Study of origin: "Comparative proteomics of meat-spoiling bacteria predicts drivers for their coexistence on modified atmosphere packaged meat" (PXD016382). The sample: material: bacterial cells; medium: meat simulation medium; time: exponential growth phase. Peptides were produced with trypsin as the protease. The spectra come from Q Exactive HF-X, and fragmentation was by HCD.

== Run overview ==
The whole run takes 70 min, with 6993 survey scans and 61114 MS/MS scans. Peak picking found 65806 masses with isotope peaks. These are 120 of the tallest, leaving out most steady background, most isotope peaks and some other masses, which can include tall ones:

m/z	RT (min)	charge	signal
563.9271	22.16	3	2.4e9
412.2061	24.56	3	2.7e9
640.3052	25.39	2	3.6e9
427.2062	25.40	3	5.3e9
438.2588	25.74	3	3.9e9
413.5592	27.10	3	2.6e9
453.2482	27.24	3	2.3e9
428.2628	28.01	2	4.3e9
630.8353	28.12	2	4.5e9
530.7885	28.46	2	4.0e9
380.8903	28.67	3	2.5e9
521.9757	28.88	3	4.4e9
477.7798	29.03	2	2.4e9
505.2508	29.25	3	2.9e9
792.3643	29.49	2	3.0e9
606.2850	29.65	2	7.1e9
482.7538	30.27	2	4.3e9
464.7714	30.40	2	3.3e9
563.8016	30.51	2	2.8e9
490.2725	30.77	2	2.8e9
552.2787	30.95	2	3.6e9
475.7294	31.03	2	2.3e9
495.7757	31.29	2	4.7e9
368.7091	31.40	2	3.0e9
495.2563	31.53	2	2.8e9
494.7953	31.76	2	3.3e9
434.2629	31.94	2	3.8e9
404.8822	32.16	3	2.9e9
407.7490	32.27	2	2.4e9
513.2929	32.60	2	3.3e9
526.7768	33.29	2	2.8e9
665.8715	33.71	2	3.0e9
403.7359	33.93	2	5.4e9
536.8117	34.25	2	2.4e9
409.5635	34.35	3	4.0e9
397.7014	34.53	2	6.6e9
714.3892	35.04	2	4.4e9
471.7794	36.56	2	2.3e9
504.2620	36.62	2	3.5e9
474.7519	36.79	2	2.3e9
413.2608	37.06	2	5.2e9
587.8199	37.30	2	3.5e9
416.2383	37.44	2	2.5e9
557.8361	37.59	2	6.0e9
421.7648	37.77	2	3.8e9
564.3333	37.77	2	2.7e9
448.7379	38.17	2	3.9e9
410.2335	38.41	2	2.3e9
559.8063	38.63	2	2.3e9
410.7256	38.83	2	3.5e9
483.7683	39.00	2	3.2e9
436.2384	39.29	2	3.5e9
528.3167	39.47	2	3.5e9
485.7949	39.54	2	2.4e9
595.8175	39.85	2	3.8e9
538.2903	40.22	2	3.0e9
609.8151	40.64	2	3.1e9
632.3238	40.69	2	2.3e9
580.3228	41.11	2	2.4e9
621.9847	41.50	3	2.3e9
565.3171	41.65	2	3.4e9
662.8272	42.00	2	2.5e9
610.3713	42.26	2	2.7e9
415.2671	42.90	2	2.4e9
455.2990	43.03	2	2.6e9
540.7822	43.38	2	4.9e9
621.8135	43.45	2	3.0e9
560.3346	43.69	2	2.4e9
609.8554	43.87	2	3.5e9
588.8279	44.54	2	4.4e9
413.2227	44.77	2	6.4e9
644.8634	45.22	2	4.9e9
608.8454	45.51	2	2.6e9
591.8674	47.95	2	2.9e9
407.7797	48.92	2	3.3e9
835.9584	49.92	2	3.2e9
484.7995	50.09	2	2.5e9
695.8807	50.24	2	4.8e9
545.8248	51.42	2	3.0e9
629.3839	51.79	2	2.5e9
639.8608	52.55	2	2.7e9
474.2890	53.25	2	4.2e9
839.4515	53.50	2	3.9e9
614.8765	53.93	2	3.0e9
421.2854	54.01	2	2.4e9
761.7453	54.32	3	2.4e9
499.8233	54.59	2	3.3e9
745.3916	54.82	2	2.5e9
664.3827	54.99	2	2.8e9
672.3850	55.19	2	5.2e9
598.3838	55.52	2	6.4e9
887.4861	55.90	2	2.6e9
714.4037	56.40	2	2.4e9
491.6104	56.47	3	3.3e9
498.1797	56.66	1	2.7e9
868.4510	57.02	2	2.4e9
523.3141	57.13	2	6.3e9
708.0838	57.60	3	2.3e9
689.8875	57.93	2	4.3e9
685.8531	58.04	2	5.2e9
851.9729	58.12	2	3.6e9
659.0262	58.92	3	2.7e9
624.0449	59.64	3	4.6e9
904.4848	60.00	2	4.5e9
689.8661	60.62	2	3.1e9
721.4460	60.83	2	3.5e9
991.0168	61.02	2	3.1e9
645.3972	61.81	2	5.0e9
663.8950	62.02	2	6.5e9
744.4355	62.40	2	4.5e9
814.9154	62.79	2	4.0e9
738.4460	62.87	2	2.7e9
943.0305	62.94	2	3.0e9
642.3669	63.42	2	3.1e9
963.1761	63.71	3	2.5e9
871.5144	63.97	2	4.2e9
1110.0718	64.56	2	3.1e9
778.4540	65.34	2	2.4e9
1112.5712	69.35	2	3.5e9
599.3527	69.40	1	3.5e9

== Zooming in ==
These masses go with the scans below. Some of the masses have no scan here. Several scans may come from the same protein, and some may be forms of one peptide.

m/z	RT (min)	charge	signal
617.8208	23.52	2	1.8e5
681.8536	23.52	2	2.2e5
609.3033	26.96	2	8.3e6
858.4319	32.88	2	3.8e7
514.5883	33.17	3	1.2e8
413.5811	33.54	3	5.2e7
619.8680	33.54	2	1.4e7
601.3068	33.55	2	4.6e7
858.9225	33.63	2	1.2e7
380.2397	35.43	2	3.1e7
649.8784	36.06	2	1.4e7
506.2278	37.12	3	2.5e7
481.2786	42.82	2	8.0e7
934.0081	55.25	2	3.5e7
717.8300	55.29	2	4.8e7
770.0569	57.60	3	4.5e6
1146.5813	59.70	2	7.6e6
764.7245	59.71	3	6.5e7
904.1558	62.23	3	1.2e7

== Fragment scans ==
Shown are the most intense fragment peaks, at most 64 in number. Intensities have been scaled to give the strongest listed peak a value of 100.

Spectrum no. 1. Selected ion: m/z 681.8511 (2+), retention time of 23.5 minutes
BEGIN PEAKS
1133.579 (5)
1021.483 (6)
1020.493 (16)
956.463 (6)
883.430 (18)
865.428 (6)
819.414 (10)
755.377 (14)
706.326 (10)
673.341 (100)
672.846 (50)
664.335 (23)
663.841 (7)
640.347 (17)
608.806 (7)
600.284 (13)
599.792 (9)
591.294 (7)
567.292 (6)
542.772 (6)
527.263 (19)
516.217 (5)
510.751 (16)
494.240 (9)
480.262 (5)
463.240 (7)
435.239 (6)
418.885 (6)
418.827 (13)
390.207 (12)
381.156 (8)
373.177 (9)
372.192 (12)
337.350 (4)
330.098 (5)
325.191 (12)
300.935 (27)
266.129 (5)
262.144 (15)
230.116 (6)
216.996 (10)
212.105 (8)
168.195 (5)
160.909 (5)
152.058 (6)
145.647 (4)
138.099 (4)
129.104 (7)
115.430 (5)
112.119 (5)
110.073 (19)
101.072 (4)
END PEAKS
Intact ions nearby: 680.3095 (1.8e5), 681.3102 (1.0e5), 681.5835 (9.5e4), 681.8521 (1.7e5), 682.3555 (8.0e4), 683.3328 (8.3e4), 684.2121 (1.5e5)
Peak identities: 101.072 -> a1 | 110.073 -> H immonium | 129.104 -> y1-H2O | 212.105 -> b2-H2O | 230.116 -> b2 | 262.144 -> y2 | 266.129 -> int. HQ | 325.191 -> b3-H2O | 372.192 -> y3-H2O | 373.177 -> y3-NH3 | 381.156 -> int. HQD | 390.207 -> y3 | 463.240 -> b4-NH3 | 480.262 -> b4 | 494.240 -> int. IHQD | 510.751 -> y8++ | 527.263 -> y4 | 542.772 -> b9-NH3++ | 567.292 -> y9++ | 591.294 -> b5-NH3 | 599.792 -> b10-H2O++ | 600.284 -> b10-NH3++ | 608.806 -> y10-H2O++ | 640.347 -> y5 | 672.846 -> precursor-H2O++ | 673.341 -> precursor-NH3++ | 706.326 -> b6-NH3 | 755.377 -> y6 | 819.414 -> b7-NH3 | 865.428 -> y7-H2O | 883.430 -> y7 | 956.463 -> b8-NH3 | 1020.493 -> y8 | 1133.579 -> y9
Candidate: QTIHQDIHQDK 0.99

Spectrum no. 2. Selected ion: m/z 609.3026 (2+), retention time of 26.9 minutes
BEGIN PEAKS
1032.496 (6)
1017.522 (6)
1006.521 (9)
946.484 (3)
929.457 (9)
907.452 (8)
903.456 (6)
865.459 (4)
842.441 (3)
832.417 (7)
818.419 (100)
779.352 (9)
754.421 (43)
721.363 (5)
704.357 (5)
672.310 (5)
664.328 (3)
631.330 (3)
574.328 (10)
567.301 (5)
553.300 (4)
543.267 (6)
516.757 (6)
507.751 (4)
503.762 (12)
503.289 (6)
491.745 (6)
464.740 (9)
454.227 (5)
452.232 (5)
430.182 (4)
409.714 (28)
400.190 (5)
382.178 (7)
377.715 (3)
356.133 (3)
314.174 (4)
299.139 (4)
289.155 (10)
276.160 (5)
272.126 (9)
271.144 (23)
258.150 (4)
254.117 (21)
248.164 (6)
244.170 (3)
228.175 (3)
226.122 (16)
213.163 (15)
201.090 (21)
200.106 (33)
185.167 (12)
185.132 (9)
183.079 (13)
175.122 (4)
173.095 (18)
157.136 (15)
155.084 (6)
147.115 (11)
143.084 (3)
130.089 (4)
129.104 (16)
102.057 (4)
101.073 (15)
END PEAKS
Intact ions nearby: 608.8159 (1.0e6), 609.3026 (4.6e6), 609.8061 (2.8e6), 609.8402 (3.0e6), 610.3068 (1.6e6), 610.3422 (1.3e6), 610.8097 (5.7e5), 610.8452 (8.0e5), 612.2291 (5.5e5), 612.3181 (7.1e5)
Peak identities: 101.073 -> Q immonium | 102.057 -> a1 | 129.104 -> y1-H2O | 130.089 -> y1-NH3 | 143.084 -> int. AA | 147.115 -> y1 | 173.095 -> a2 | 183.079 -> b2-H2O | 200.106 -> int. AQ | 201.090 -> b2 | 226.122 -> int. QP | 254.117 -> b3-H2O | 258.150 -> y2-H2O | 271.144 -> int. AAQ | 272.126 -> b3 | 276.160 -> y2 | 377.715 -> y7-CH4SO++ | 382.178 -> b4-H2O | 400.190 -> b4 | 409.714 -> y7++ | 430.182 -> int. PM(+15.99)AN | 464.740 -> y8-H2O++ | 503.289 -> y4 | 543.267 -> int. PM(+15.99)ANI | 574.328 -> y5 | 672.310 -> int. PM(+15.99)ANIE | 721.363 -> y6 | 754.421 -> y7-CH4SO | 818.419 -> y7 | 929.457 -> y8-NH3 | 946.484 -> y8 | 1017.522 -> y9
Candidate: EAAQPM(+15.99)ANIEK 0.99
Probable co-eluting peptide: AIEAGAHAYASR, 2+, precursor 608.82. Ions: 175.122 -> y1 | 185.132 -> b2 | 314.174 -> b3 | 567.301 -> y5 | 704.357 -> y6 | 832.417 -> y8 | 903.456 -> y9 | 1032.496 -> y10

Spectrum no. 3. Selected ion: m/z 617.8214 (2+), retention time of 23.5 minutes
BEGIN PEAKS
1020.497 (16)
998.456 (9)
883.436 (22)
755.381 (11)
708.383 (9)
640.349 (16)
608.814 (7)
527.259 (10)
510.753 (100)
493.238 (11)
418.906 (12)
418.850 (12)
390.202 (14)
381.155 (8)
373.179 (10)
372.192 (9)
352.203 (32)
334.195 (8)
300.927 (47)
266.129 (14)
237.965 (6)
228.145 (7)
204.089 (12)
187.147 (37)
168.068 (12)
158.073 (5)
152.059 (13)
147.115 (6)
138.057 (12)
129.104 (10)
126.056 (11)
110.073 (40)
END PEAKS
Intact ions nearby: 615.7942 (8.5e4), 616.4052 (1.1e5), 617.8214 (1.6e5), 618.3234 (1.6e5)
Against scan 1, the neutral mass is about 128.06 Da lighter. The two peak together, so the shorter may have broken off the longer in the ion source. Recurring here: that scan's y3, y4, y5, y6, y7, y8 and y8++. Shifted by that mass: scan 1's b4 to 352.203 (b3 here).
Peak identities: 110.073 -> H immonium | 129.104 -> y1-H2O | 147.115 -> y1 | 187.147 -> a2 | 266.129 -> int. HQ | 334.195 -> b3-H2O | 352.203 -> b3 | 372.192 -> y3-H2O | 373.179 -> y3-NH3 | 381.155 -> int. HQD | 390.202 -> y3 | 510.753 -> y8++ | 527.259 -> y4 | 608.814 -> precursor-H2O++ | 640.349 -> y5 | 708.383 -> b6 | 755.381 -> y6 | 883.436 -> y7 | 1020.497 -> y8
Candidate: TIHQDIHQDK 0.99

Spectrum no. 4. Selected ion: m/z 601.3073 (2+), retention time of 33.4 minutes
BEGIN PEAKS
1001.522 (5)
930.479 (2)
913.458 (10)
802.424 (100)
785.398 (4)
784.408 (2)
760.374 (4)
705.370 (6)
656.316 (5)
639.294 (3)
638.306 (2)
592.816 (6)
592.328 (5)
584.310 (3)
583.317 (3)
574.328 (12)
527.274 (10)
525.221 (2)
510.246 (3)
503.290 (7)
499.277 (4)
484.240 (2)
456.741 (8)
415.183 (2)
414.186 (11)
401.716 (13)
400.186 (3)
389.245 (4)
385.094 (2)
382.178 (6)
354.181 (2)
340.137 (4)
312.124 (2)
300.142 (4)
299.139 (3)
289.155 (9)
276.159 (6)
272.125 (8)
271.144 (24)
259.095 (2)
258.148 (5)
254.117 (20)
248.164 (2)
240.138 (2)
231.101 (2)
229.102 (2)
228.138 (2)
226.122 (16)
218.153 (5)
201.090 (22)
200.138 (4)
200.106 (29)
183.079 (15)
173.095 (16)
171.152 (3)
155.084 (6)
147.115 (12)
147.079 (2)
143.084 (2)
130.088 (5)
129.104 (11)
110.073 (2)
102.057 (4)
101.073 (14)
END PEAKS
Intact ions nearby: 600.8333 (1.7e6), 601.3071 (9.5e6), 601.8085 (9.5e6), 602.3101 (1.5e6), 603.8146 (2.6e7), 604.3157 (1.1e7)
Relative to scan 2, this peptide measures about 15.99 Da lighter. Shared peaks include that scan's b2, b3, b4, y1, y2, y4 and y5. Moved by the same mass, divided by the ion's charge: scan 2's y6 to 705.370, y7 to 802.424, y7++ to 401.716, y8 to 930.479, y9 to 1001.522.
Peak identities: 101.073 -> Q immonium | 102.057 -> a1 | 129.104 -> y1-H2O | 130.088 -> y1-NH3 | 143.084 -> int. AA | 147.115 -> y1 | 173.095 -> a2 | 183.079 -> b2-H2O | 200.106 -> int. AQ | 201.090 -> b2 | 226.122 -> int. QP | 228.138 -> int. NI | 229.102 -> int. PM | 254.117 -> b3-H2O | 258.148 -> y2-H2O | 271.144 -> int. AAQ | 272.125 -> b3 | 276.159 -> y2 | 300.142 -> int. PMA | 382.178 -> b4-H2O | 389.245 -> y3 | 400.186 -> b4 | 401.716 -> y7++ | 414.186 -> int. PMAN | 456.741 -> y8-H2O++ | 503.290 -> y4 | 527.274 -> int. PMANI | 574.328 -> y5 | 656.316 -> int. PMANIE | 705.370 -> y6 | 784.408 -> y7-H2O | 785.398 -> y7-NH3 | 802.424 -> y7 | 913.458 -> y8-NH3 | 930.479 -> y8 | 1001.522 -> y9
Candidate: EAAQPMANIEK 0.99

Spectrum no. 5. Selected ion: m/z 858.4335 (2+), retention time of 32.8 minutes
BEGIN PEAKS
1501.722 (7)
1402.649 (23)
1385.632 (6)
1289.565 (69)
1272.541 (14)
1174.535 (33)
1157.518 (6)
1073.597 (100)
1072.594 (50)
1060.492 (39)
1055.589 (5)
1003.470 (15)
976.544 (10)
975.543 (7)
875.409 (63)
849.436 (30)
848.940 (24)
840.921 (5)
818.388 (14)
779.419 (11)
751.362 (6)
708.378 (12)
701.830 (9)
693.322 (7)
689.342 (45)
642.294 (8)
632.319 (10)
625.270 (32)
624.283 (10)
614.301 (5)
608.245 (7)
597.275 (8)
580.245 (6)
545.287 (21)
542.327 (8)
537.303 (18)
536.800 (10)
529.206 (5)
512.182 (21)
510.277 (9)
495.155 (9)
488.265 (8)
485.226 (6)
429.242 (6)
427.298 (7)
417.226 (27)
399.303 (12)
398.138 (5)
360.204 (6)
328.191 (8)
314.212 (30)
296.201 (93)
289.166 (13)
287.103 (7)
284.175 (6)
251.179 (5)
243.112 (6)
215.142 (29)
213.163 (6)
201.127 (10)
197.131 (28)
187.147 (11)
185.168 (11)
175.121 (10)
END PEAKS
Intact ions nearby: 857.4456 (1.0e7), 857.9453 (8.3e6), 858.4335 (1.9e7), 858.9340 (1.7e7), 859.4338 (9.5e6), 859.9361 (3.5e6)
Peak identities: 175.121 -> y1 | 185.168 -> int. VI-CO | 187.147 -> a2 | 197.131 -> b2-H2O | 201.127 -> int. TV | 213.163 -> int. VI | 215.142 -> b2 | 243.112 -> int. GQG | 287.103 -> int. DNG | 289.166 -> y2 | 296.201 -> b3-H2O | 314.212 -> b3 | 328.191 -> int. VID | 360.204 -> y3 | 399.303 -> a4 | 417.226 -> y4 | 427.298 -> b4 | 429.242 -> int. TVID | 488.265 -> y5 | 542.327 -> b5 | 545.287 -> y6 | 632.319 -> y7 | 689.342 -> y8 | 693.322 -> y15-NH3++ | 701.830 -> y15++ | 751.362 -> y16++ | 818.388 -> y9 | 875.409 -> y10 | 1003.470 -> y11 | 1060.492 -> y12 | 1157.518 -> y13-NH3 | 1174.535 -> y13 | 1272.541 -> y14-NH3 | 1289.565 -> y14 | 1385.632 -> y15-NH3 | 1402.649 -> y15 | 1501.722 -> y16
Candidate: ITVIDNGQGEGSGAGANR 0.99

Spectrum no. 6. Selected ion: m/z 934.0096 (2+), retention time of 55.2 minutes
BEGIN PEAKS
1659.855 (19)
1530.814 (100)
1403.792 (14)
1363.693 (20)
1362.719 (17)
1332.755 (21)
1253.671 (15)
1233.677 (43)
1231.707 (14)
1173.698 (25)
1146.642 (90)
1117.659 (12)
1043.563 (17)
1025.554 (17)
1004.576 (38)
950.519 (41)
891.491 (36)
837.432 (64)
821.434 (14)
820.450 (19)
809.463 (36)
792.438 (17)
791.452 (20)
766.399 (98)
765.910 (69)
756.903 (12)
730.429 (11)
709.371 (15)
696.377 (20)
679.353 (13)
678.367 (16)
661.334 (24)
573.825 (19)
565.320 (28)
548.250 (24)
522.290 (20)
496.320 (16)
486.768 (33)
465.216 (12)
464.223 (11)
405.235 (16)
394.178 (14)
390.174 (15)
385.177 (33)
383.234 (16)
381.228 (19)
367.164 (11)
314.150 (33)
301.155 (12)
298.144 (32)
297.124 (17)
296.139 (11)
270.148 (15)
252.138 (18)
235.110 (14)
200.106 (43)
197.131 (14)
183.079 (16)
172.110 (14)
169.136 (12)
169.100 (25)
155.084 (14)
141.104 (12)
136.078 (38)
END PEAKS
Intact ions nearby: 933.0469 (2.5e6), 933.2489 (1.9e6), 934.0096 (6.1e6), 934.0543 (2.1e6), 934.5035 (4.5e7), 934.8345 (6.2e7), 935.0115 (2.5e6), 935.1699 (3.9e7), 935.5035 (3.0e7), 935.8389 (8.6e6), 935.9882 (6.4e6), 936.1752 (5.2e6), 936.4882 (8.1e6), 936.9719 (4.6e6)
Peak identities: 136.078 -> Y immonium | 169.100 -> b2-H2O | 301.155 -> b3 | 464.223 -> b4 | 820.450 -> y7 | 891.491 -> y8 | 1004.576 -> y9 | 1117.659 -> y10 | 1231.707 -> y11 | 1332.755 -> y12 | 1403.792 -> y13
Candidate: VSNYATNLLATTQETLK 0.90

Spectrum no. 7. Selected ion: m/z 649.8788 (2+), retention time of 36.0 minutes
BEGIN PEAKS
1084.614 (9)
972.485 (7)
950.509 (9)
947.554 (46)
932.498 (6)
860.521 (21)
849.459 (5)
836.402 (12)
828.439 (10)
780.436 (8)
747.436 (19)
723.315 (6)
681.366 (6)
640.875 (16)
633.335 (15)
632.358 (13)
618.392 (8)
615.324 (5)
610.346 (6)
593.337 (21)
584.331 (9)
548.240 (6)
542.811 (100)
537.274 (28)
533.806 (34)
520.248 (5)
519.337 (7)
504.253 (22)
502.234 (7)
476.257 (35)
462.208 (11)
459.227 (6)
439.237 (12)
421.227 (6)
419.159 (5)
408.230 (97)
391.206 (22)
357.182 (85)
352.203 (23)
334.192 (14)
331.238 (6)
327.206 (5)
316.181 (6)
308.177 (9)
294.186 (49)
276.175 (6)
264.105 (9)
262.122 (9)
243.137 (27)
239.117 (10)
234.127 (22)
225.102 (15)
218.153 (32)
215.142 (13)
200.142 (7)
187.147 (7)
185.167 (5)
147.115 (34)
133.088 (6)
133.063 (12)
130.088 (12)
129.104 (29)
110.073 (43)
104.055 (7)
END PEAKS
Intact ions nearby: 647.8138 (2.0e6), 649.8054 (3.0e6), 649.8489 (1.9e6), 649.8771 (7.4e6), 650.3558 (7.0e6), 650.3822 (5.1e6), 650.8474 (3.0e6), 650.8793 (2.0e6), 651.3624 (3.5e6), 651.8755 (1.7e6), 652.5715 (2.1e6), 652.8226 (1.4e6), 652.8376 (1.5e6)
Peak identities: 110.073 -> H immonium | 129.104 -> y1-H2O | 130.088 -> y1-NH3 | 147.115 -> y1 | 187.147 -> a2 | 200.142 -> y2-H2O | 215.142 -> b2 | 218.153 -> y2 | 225.102 -> int. HS | 239.117 -> int. TH | 243.137 -> int. IE | 331.238 -> y3 | 334.192 -> b3-H2O | 352.203 -> b3 | 421.227 -> b4-H2O | 439.237 -> b4 | 533.806 -> y10-H2O++ | 542.811 -> y10++ | 584.331 -> y11-H2O++ | 593.337 -> y11++ | 618.392 -> y6 | 640.875 -> precursor-H2O++ | 681.366 -> b6 | 747.436 -> y7 | 780.436 -> b7 | 849.459 -> b8-H2O | 860.521 -> y8 | 947.554 -> y9 | 950.509 -> b9-H2O | 1084.614 -> y10
Candidate: LTHSIEVSTIAK 0.80; or LTHSLEVSTIAK 0.15
Leucine and isoleucine cannot be told apart here.

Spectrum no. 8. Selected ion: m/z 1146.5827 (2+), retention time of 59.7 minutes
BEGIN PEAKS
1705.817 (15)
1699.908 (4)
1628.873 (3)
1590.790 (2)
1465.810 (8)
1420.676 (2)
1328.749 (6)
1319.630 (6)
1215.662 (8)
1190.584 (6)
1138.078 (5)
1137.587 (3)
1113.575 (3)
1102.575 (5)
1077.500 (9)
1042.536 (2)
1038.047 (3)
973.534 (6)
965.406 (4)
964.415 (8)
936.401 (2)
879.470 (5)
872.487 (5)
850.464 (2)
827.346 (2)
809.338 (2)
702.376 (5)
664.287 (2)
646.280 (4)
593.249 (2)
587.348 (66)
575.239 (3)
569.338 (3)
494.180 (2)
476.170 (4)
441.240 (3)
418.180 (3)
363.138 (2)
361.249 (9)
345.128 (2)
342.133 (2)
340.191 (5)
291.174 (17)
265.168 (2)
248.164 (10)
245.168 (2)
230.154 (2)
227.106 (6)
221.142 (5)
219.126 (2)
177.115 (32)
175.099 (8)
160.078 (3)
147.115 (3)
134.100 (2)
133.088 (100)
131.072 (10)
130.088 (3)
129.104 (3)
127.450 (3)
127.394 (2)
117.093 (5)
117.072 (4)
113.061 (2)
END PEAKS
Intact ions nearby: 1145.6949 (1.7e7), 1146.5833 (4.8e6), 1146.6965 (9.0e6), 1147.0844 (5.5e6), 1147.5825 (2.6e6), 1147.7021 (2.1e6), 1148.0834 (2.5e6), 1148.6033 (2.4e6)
Peak identities: 129.104 -> y1-H2O | 130.088 -> y1-NH3 | 147.115 -> y1 | 227.106 -> int. PE | 230.154 -> y2-H2O | 248.164 -> y2 | 340.191 -> int. PEL | 342.133 -> int. DPE | 345.128 -> b4-H2O | 361.249 -> y3 | 363.138 -> b4 | 441.240 -> int. PELT | 476.170 -> b5-H2O | 494.180 -> b5 | 569.338 -> y5-H2O | 575.239 -> b6-H2O | 587.348 -> y5 | 593.249 -> b6 | 646.280 -> b7-H2O | 664.287 -> b7 | 702.376 -> y6 | 809.338 -> b8-H2O | 827.346 -> b8 | 850.464 -> y15++ | 872.487 -> y8 | 964.415 -> b9 | 973.534 -> y9 | 1077.500 -> b10 | 1102.575 -> y10 | 1138.078 -> precursor-NH3++ | 1190.584 -> b11 | 1215.662 -> y11 | 1319.630 -> b12 | 1328.749 -> y12 | 1420.676 -> b13 | 1465.810 -> y13 | 1590.790 -> b15 | 1628.873 -> y14 | 1699.908 -> y15 | 1705.817 -> b16
Candidate: SMGSMVAYHLLETGLDPELTK 0.99

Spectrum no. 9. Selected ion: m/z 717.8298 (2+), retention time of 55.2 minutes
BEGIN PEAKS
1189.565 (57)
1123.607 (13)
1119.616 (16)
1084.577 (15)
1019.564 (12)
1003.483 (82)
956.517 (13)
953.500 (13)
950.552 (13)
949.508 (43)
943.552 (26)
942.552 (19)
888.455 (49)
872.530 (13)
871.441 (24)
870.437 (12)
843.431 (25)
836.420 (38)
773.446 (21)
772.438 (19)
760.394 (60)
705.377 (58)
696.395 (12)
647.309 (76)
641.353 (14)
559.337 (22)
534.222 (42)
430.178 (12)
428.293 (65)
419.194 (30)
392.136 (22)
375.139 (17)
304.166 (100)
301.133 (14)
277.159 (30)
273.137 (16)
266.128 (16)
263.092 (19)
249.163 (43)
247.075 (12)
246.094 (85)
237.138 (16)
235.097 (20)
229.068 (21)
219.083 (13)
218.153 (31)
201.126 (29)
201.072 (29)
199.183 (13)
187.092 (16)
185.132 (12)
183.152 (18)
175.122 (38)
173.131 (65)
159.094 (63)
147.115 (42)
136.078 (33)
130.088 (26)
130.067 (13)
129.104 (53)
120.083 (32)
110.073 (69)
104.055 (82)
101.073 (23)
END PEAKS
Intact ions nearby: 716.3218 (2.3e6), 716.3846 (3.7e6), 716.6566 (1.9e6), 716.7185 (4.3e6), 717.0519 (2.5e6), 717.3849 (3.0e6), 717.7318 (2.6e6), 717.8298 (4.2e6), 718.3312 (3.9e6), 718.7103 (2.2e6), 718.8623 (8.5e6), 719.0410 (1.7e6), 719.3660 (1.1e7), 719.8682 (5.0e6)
Peak identities: 101.073 -> Q immonium | 104.055 -> M immonium | 159.094 -> W immonium | 175.122 -> y1 | 229.068 -> b2-NH3 | 246.094 -> b2 | 304.166 -> y2 | 419.194 -> y3 | 430.178 -> int. WDQ | 534.222 -> y4 | 647.309 -> y5 | 760.394 -> y6 | 870.437 -> y7-H2O | 888.455 -> y7 | 1003.483 -> y8 | 1189.565 -> y9
Candidate: MNWDQLLDDER 0.99

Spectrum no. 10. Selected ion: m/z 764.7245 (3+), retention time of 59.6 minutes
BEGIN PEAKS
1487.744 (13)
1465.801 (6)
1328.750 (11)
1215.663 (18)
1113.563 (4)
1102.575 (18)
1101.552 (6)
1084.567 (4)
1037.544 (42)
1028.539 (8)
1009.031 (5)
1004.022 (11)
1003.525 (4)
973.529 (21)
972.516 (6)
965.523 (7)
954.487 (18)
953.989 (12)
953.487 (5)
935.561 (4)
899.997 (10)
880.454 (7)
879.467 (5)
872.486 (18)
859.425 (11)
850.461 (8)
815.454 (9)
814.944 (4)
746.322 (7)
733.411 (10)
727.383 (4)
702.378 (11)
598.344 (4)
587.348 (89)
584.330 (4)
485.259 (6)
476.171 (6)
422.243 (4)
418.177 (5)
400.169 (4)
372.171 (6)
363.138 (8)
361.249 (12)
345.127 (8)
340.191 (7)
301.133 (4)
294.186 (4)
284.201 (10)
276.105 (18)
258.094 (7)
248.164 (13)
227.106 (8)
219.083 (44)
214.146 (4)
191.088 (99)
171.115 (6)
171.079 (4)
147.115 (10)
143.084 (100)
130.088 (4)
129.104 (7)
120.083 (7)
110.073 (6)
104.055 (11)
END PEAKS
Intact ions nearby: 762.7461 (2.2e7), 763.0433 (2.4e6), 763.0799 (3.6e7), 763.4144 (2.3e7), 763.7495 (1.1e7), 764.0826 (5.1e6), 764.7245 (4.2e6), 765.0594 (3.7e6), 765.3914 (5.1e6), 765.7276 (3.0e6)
The same neutral mass as scan 8, in a different charge state and at about the same time. Shared peaks include that scan's y6, y8, y9, y10, y11, y12, y13 and y15++.
Peak identities: 104.055 -> M immonium | 110.073 -> H immonium | 129.104 -> y1-H2O | 130.088 -> y1-NH3 | 147.115 -> y1 | 171.115 -> int. VA | 191.088 -> a2 | 219.083 -> b2 | 227.106 -> int. PE | 248.164 -> y2 | 258.094 -> b3-H2O | 276.105 -> b3 | 301.133 -> int. YH | 340.191 -> int. PEL | 345.127 -> b4-H2O | 361.249 -> y3 | 363.138 -> b4 | 372.171 -> int. AYH | 476.171 -> b5-H2O | 485.259 -> int. AYHL | 587.348 -> y5 | 702.378 -> y6 | 733.411 -> y13++ | 814.944 -> y14++ | 850.461 -> y15++ | 872.486 -> y8 | 899.997 -> y16++ | 965.523 -> y17++ | 973.529 -> y9 | 1009.031 -> y18++ | 1028.539 -> y19-H2O++ | 1037.544 -> y19++ | 1084.567 -> y10-H2O | 1102.575 -> y10 | 1215.663 -> y11 | 1328.750 -> y12 | 1465.801 -> y13
Candidate: SMGSMVAYHLLETGLDPELTK 0.99

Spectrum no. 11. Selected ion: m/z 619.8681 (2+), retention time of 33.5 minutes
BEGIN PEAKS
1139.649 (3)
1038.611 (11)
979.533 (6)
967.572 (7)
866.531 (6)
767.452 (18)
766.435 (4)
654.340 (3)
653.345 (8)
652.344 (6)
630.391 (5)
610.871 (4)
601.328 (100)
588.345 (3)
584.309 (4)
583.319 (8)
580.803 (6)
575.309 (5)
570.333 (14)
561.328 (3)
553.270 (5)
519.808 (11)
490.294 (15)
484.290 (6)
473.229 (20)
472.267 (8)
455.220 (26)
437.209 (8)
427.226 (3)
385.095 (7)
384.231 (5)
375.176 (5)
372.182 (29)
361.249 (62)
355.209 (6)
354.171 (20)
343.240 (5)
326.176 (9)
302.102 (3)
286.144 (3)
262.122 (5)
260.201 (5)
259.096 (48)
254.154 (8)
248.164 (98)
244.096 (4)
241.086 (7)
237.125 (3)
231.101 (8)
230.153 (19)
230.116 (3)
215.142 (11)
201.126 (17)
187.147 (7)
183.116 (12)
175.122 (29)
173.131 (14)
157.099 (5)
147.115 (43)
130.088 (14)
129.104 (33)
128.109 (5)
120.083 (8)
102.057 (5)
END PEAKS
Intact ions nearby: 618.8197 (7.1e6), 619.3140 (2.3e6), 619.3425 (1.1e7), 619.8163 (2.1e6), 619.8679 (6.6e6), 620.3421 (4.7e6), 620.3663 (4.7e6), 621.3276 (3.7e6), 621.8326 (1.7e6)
Peak identities: 102.057 -> E immonium | 129.104 -> y1-H2O | 130.088 -> y1-NH3 | 147.115 -> y1 | 173.131 -> a2 | 183.116 -> b2-H2O | 201.126 -> b2 | 254.154 -> b3-H2O | 260.201 -> y2 | 384.231 -> y6++ | 484.290 -> y8++ | 519.808 -> y9++ | 561.328 -> y10-H2O++ | 570.333 -> y10++ | 630.391 -> y5 | 767.452 -> y6 | 866.531 -> y7 | 967.572 -> y8 | 979.533 -> b9 | 1038.611 -> y9 | 1139.649 -> y10
Candidate: VTATVHQELIK 0.99

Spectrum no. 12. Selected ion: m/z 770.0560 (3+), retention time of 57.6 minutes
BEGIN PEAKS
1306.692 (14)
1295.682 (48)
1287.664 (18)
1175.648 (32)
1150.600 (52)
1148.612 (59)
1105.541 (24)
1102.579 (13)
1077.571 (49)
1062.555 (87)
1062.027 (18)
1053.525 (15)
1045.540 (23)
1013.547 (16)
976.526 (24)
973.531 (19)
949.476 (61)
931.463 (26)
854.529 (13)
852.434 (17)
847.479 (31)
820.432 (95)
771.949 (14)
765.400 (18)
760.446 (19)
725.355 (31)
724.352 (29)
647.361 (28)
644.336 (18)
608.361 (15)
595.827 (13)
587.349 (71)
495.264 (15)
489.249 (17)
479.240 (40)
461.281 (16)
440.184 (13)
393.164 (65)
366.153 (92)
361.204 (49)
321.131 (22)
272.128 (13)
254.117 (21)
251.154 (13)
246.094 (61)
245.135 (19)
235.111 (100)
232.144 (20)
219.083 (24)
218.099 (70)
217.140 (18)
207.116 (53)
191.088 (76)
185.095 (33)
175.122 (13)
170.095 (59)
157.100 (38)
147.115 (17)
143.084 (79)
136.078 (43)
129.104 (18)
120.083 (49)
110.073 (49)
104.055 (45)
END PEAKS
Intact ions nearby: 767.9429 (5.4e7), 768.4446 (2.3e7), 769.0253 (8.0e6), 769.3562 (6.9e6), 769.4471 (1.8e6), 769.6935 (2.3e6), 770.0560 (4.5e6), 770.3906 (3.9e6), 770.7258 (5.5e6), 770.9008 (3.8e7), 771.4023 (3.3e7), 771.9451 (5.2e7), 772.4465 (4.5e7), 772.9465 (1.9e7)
Compared with scan 10, the neutral mass is about 15.99 Da heavier. Recurring here: that scan's b2, y1, y5, y9 and y10. Moved by the same mass, divided by the ion's charge: scan 10's y19++ to 1045.540.
Peak identities: 104.055 -> M immonium | 110.073 -> H immonium | 129.104 -> y1-H2O | 136.078 -> Y immonium | 147.115 -> y1 | 191.088 -> a2 | 219.083 -> b2 | 587.349 -> y5 | 973.531 -> y9 | 1013.547 -> y19-CH4SO++ | 1045.540 -> y19++ | 1102.579 -> y10
Candidate: SMGSM(+15.99)VAYHLLETGLDPELTK 0.90
Probable co-eluting peptide: NMFATESIWNSIK, 2+, precursor 770.89. Ions: 246.094 -> b2 | 393.164 -> b3 | 461.281 -> y4 | 647.361 -> y5 | 760.446 -> y6 | 847.479 -> y7 | 976.526 -> y8 | 1077.571 -> y9 | 1148.612 -> y10 | 1295.682 -> y11

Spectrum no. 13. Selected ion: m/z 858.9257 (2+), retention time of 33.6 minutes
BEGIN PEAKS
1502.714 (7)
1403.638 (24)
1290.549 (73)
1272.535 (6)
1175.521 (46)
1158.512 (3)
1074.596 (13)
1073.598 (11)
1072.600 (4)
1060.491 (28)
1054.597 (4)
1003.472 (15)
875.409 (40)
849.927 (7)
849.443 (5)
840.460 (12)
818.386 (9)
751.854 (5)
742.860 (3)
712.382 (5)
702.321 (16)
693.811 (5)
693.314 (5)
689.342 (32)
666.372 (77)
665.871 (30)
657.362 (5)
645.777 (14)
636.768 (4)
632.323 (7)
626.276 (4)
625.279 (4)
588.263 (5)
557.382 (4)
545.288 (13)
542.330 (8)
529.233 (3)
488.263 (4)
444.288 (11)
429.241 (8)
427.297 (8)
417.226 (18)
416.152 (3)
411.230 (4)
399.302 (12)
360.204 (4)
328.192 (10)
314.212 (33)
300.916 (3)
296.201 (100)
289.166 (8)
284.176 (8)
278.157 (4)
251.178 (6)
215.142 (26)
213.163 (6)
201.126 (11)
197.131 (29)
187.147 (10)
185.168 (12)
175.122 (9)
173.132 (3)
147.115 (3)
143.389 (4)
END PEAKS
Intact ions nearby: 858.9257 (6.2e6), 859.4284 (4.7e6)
Relative to scan 5, this peptide measures about 0.98 Da heavier. Recurring here: scan 5's y5, y6, y7, y8, y9, y10, y11 and y12. Moved by the same mass, divided by the ion's charge: that scan's y13 to 1175.521, y14 to 1290.549, y15 to 1403.638, y15++ to 702.321, y16 to 1502.714.
Peak identities: 173.132 -> int. TV-CO | 175.122 -> y1 | 185.168 -> int. VI-CO | 187.147 -> a2 | 197.131 -> b2-H2O | 201.126 -> int. TV | 213.163 -> int. VI | 215.142 -> b2 | 289.166 -> y2 | 296.201 -> b3-H2O | 314.212 -> b3 | 328.192 -> int. VID | 360.204 -> y3 | 399.302 -> a4 | 417.226 -> y4 | 427.297 -> b4 | 429.241 -> int. TVID | 488.263 -> y5 | 542.330 -> b5 | 545.288 -> y6 | 588.263 -> y13++ | 632.323 -> y7 | 636.768 -> y14-H2O++ | 645.777 -> y14++ | 689.342 -> y8 | 693.314 -> y15-H2O++ | 693.811 -> y15-NH3++ | 702.321 -> y15++ | 751.854 -> y16++ | 818.386 -> y9 | 875.409 -> y10 | 1003.472 -> y11 | 1060.491 -> y12 | 1175.521 -> y13 | 1272.535 -> y14-H2O | 1290.549 -> y14 | 1403.638 -> y15 | 1502.714 -> y16
Candidate: ITVIDN(+0.98)GQGEGSGAGANR 0.99

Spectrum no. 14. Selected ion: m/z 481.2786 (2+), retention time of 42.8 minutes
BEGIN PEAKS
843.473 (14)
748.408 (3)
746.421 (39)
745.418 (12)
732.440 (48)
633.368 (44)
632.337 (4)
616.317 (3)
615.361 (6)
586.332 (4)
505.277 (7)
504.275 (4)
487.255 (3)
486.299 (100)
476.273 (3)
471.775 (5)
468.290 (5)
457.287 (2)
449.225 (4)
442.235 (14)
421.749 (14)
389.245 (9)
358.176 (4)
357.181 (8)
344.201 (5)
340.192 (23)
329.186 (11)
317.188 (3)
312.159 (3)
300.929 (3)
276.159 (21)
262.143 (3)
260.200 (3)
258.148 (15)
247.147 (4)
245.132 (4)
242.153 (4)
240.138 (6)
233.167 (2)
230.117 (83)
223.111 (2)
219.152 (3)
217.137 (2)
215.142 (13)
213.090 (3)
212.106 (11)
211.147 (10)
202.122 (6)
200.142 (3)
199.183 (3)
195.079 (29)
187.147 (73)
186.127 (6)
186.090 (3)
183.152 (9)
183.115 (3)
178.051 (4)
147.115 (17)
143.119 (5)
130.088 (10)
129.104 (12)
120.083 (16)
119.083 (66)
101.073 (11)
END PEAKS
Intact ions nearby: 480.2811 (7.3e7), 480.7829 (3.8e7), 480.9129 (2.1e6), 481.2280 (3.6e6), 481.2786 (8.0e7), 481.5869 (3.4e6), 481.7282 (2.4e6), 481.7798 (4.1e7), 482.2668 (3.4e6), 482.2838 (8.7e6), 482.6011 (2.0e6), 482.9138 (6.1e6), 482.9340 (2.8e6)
Peak identities: 101.073 -> Q immonium | 120.083 -> F immonium | 129.104 -> y1-H2O | 130.088 -> y1-NH3 | 147.115 -> y1 | 183.152 -> int. PL-CO | 202.122 -> a2 | 211.147 -> int. PL | 212.106 -> b2-H2O | 213.090 -> b2-NH3 | 217.137 -> int. FP-CO | 219.152 -> int. VF-CO | 230.117 -> b2 | 245.132 -> int. FP | 247.147 -> int. VF | 258.148 -> y2-H2O | 276.159 -> y2 | 312.159 -> b3-NH3 | 317.188 -> y5++ | 329.186 -> b3 | 340.192 -> int. PLE | 344.201 -> int. VFP | 389.245 -> y3 | 421.749 -> y7-H2O++ | 457.287 -> int. VFPL | 468.290 -> y4-H2O | 486.299 -> y4 | 615.361 -> y5-H2O | 633.368 -> y5 | 732.440 -> y6 | 843.473 -> y7-NH3
Candidate: TQVFPLEK 0.99

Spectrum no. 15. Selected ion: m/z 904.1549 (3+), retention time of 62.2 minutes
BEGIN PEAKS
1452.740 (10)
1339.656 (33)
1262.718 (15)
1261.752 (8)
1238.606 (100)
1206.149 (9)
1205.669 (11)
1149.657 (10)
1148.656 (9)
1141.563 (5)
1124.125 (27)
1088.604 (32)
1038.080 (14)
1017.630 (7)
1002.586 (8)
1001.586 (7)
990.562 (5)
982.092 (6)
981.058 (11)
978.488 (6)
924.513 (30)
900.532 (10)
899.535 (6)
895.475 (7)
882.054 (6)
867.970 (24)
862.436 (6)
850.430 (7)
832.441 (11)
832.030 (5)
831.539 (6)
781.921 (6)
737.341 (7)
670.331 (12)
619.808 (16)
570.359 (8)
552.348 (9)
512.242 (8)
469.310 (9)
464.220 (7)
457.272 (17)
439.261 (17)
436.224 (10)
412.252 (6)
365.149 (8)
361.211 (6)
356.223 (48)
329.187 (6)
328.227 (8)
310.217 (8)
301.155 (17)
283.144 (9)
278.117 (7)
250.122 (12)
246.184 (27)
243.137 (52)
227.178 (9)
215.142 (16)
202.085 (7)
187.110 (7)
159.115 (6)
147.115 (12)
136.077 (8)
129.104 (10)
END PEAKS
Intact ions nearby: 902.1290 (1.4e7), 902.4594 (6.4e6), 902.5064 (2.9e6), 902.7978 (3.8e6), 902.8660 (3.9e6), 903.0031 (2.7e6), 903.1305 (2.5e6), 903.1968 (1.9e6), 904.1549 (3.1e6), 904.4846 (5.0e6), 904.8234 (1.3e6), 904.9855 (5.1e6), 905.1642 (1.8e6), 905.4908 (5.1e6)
Peak identities: 129.104 -> y1-H2O | 136.077 -> Y immonium | 147.115 -> y1 | 159.115 -> a2 | 187.110 -> b2 | 246.184 -> y2 | 283.144 -> b3-H2O | 301.155 -> b3 | 329.187 -> int. TNL | 361.211 -> y3 | 365.149 -> int. SNY | 436.224 -> a4 | 457.272 -> y4-NH3 | 464.220 -> b4 | 781.921 -> y14++ | 867.970 -> y16++ | 924.513 -> y17++ | 981.058 -> y18++ | 990.562 -> y9 | 1038.080 -> y19++ | 1088.604 -> y20++ | 1124.125 -> y21++
Candidate: VSNYATNLLATTQETLKETTGLDVK 0.99
Probable co-eluting peptide: IELLTPYQINMDMVK, 2+, precursor 904.48. Ions: 243.137 -> b2 | 356.223 -> b3 | 469.310 -> b4 | 570.359 -> b5 | 737.341 -> y6 | 850.430 -> y7 | 978.488 -> y8 | 1238.606 -> y10 | 1339.656 -> y11 | 1452.740 -> y12

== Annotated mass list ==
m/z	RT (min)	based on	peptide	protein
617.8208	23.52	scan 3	TIHQDIHQDK	Flotillin (A0A2R7ZYP2)
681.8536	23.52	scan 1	QTIHQDIHQDK	Flotillin (A0A2R7ZYP2)
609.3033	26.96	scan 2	EAAQPM(+15.99)ANIEK	Flotillin (A0A2R7ZYP2)
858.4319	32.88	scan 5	ITVIDNGQGEGSGAGANR	Flotillin (A0A2R7ZYP2)
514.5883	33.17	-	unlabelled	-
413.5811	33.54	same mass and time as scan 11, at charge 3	VTATVHQELIK	a variant or close relative of Deoxyguanosinetriphosphate triphosphohydrolase (A0A7Z8D1G7)
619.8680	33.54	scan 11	VTATVHQELIK	a variant or close relative of Deoxyguanosinetriphosphate triphosphohydrolase (A0A7Z8D1G7)
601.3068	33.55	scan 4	EAAQPMANIEK	Flotillin (A0A2R7ZYP2)
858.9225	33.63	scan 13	ITVIDN(+0.98)GQGEGSGAGANR	Flotillin (A0A2R7ZYP2)
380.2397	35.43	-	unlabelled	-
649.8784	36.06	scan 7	LTHSIEVSTIAK (I or L uncertain)	Deoxyguanosinetriphosphate triphosphohydrolase (A0A7Z8D1G7)
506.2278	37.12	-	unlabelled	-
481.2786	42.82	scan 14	TQVFPLEK	Deoxyguanosinetriphosphate triphosphohydrolase (A0A7Z8D1G7)
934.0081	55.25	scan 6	VSNYATNLLATTQETLK	Flotillin (A0A2R7ZYP2)
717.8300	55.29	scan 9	MNWDQLLDDER	Deoxyguanosinetriphosphate triphosphohydrolase (A0A7Z8D1G7)
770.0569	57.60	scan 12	SMGSM(+15.99)VAYHLLETGLDPELTK	Deoxyguanosinetriphosphate triphosphohydrolase (A0A7Z8D1G7)
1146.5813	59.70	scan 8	SMGSMVAYHLLETGLDPELTK	Deoxyguanosinetriphosphate triphosphohydrolase (A0A7Z8D1G7)
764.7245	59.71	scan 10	SMGSMVAYHLLETGLDPELTK	Deoxyguanosinetriphosphate triphosphohydrolase (A0A7Z8D1G7)
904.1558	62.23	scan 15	VSNYATNLLATTQETLKETTGLDVK	Flotillin (A0A2R7ZYP2)

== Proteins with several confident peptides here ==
- Scans 1, 2, 3, 4, 5, 6, 13 and 15: 6 peptides of Flotillin (CKN69_01455, A0A2R7ZYP2). These scans cover residues 410-463 and 475-485 of its 485 residues.
- Scans 7, 8, 9, 10, 11, 12 and 14: 5 peptides of Deoxyguanosinetriphosphate triphosphohydrolase (CKN69_04815, A0A7Z8D1G7) or of its close relatives.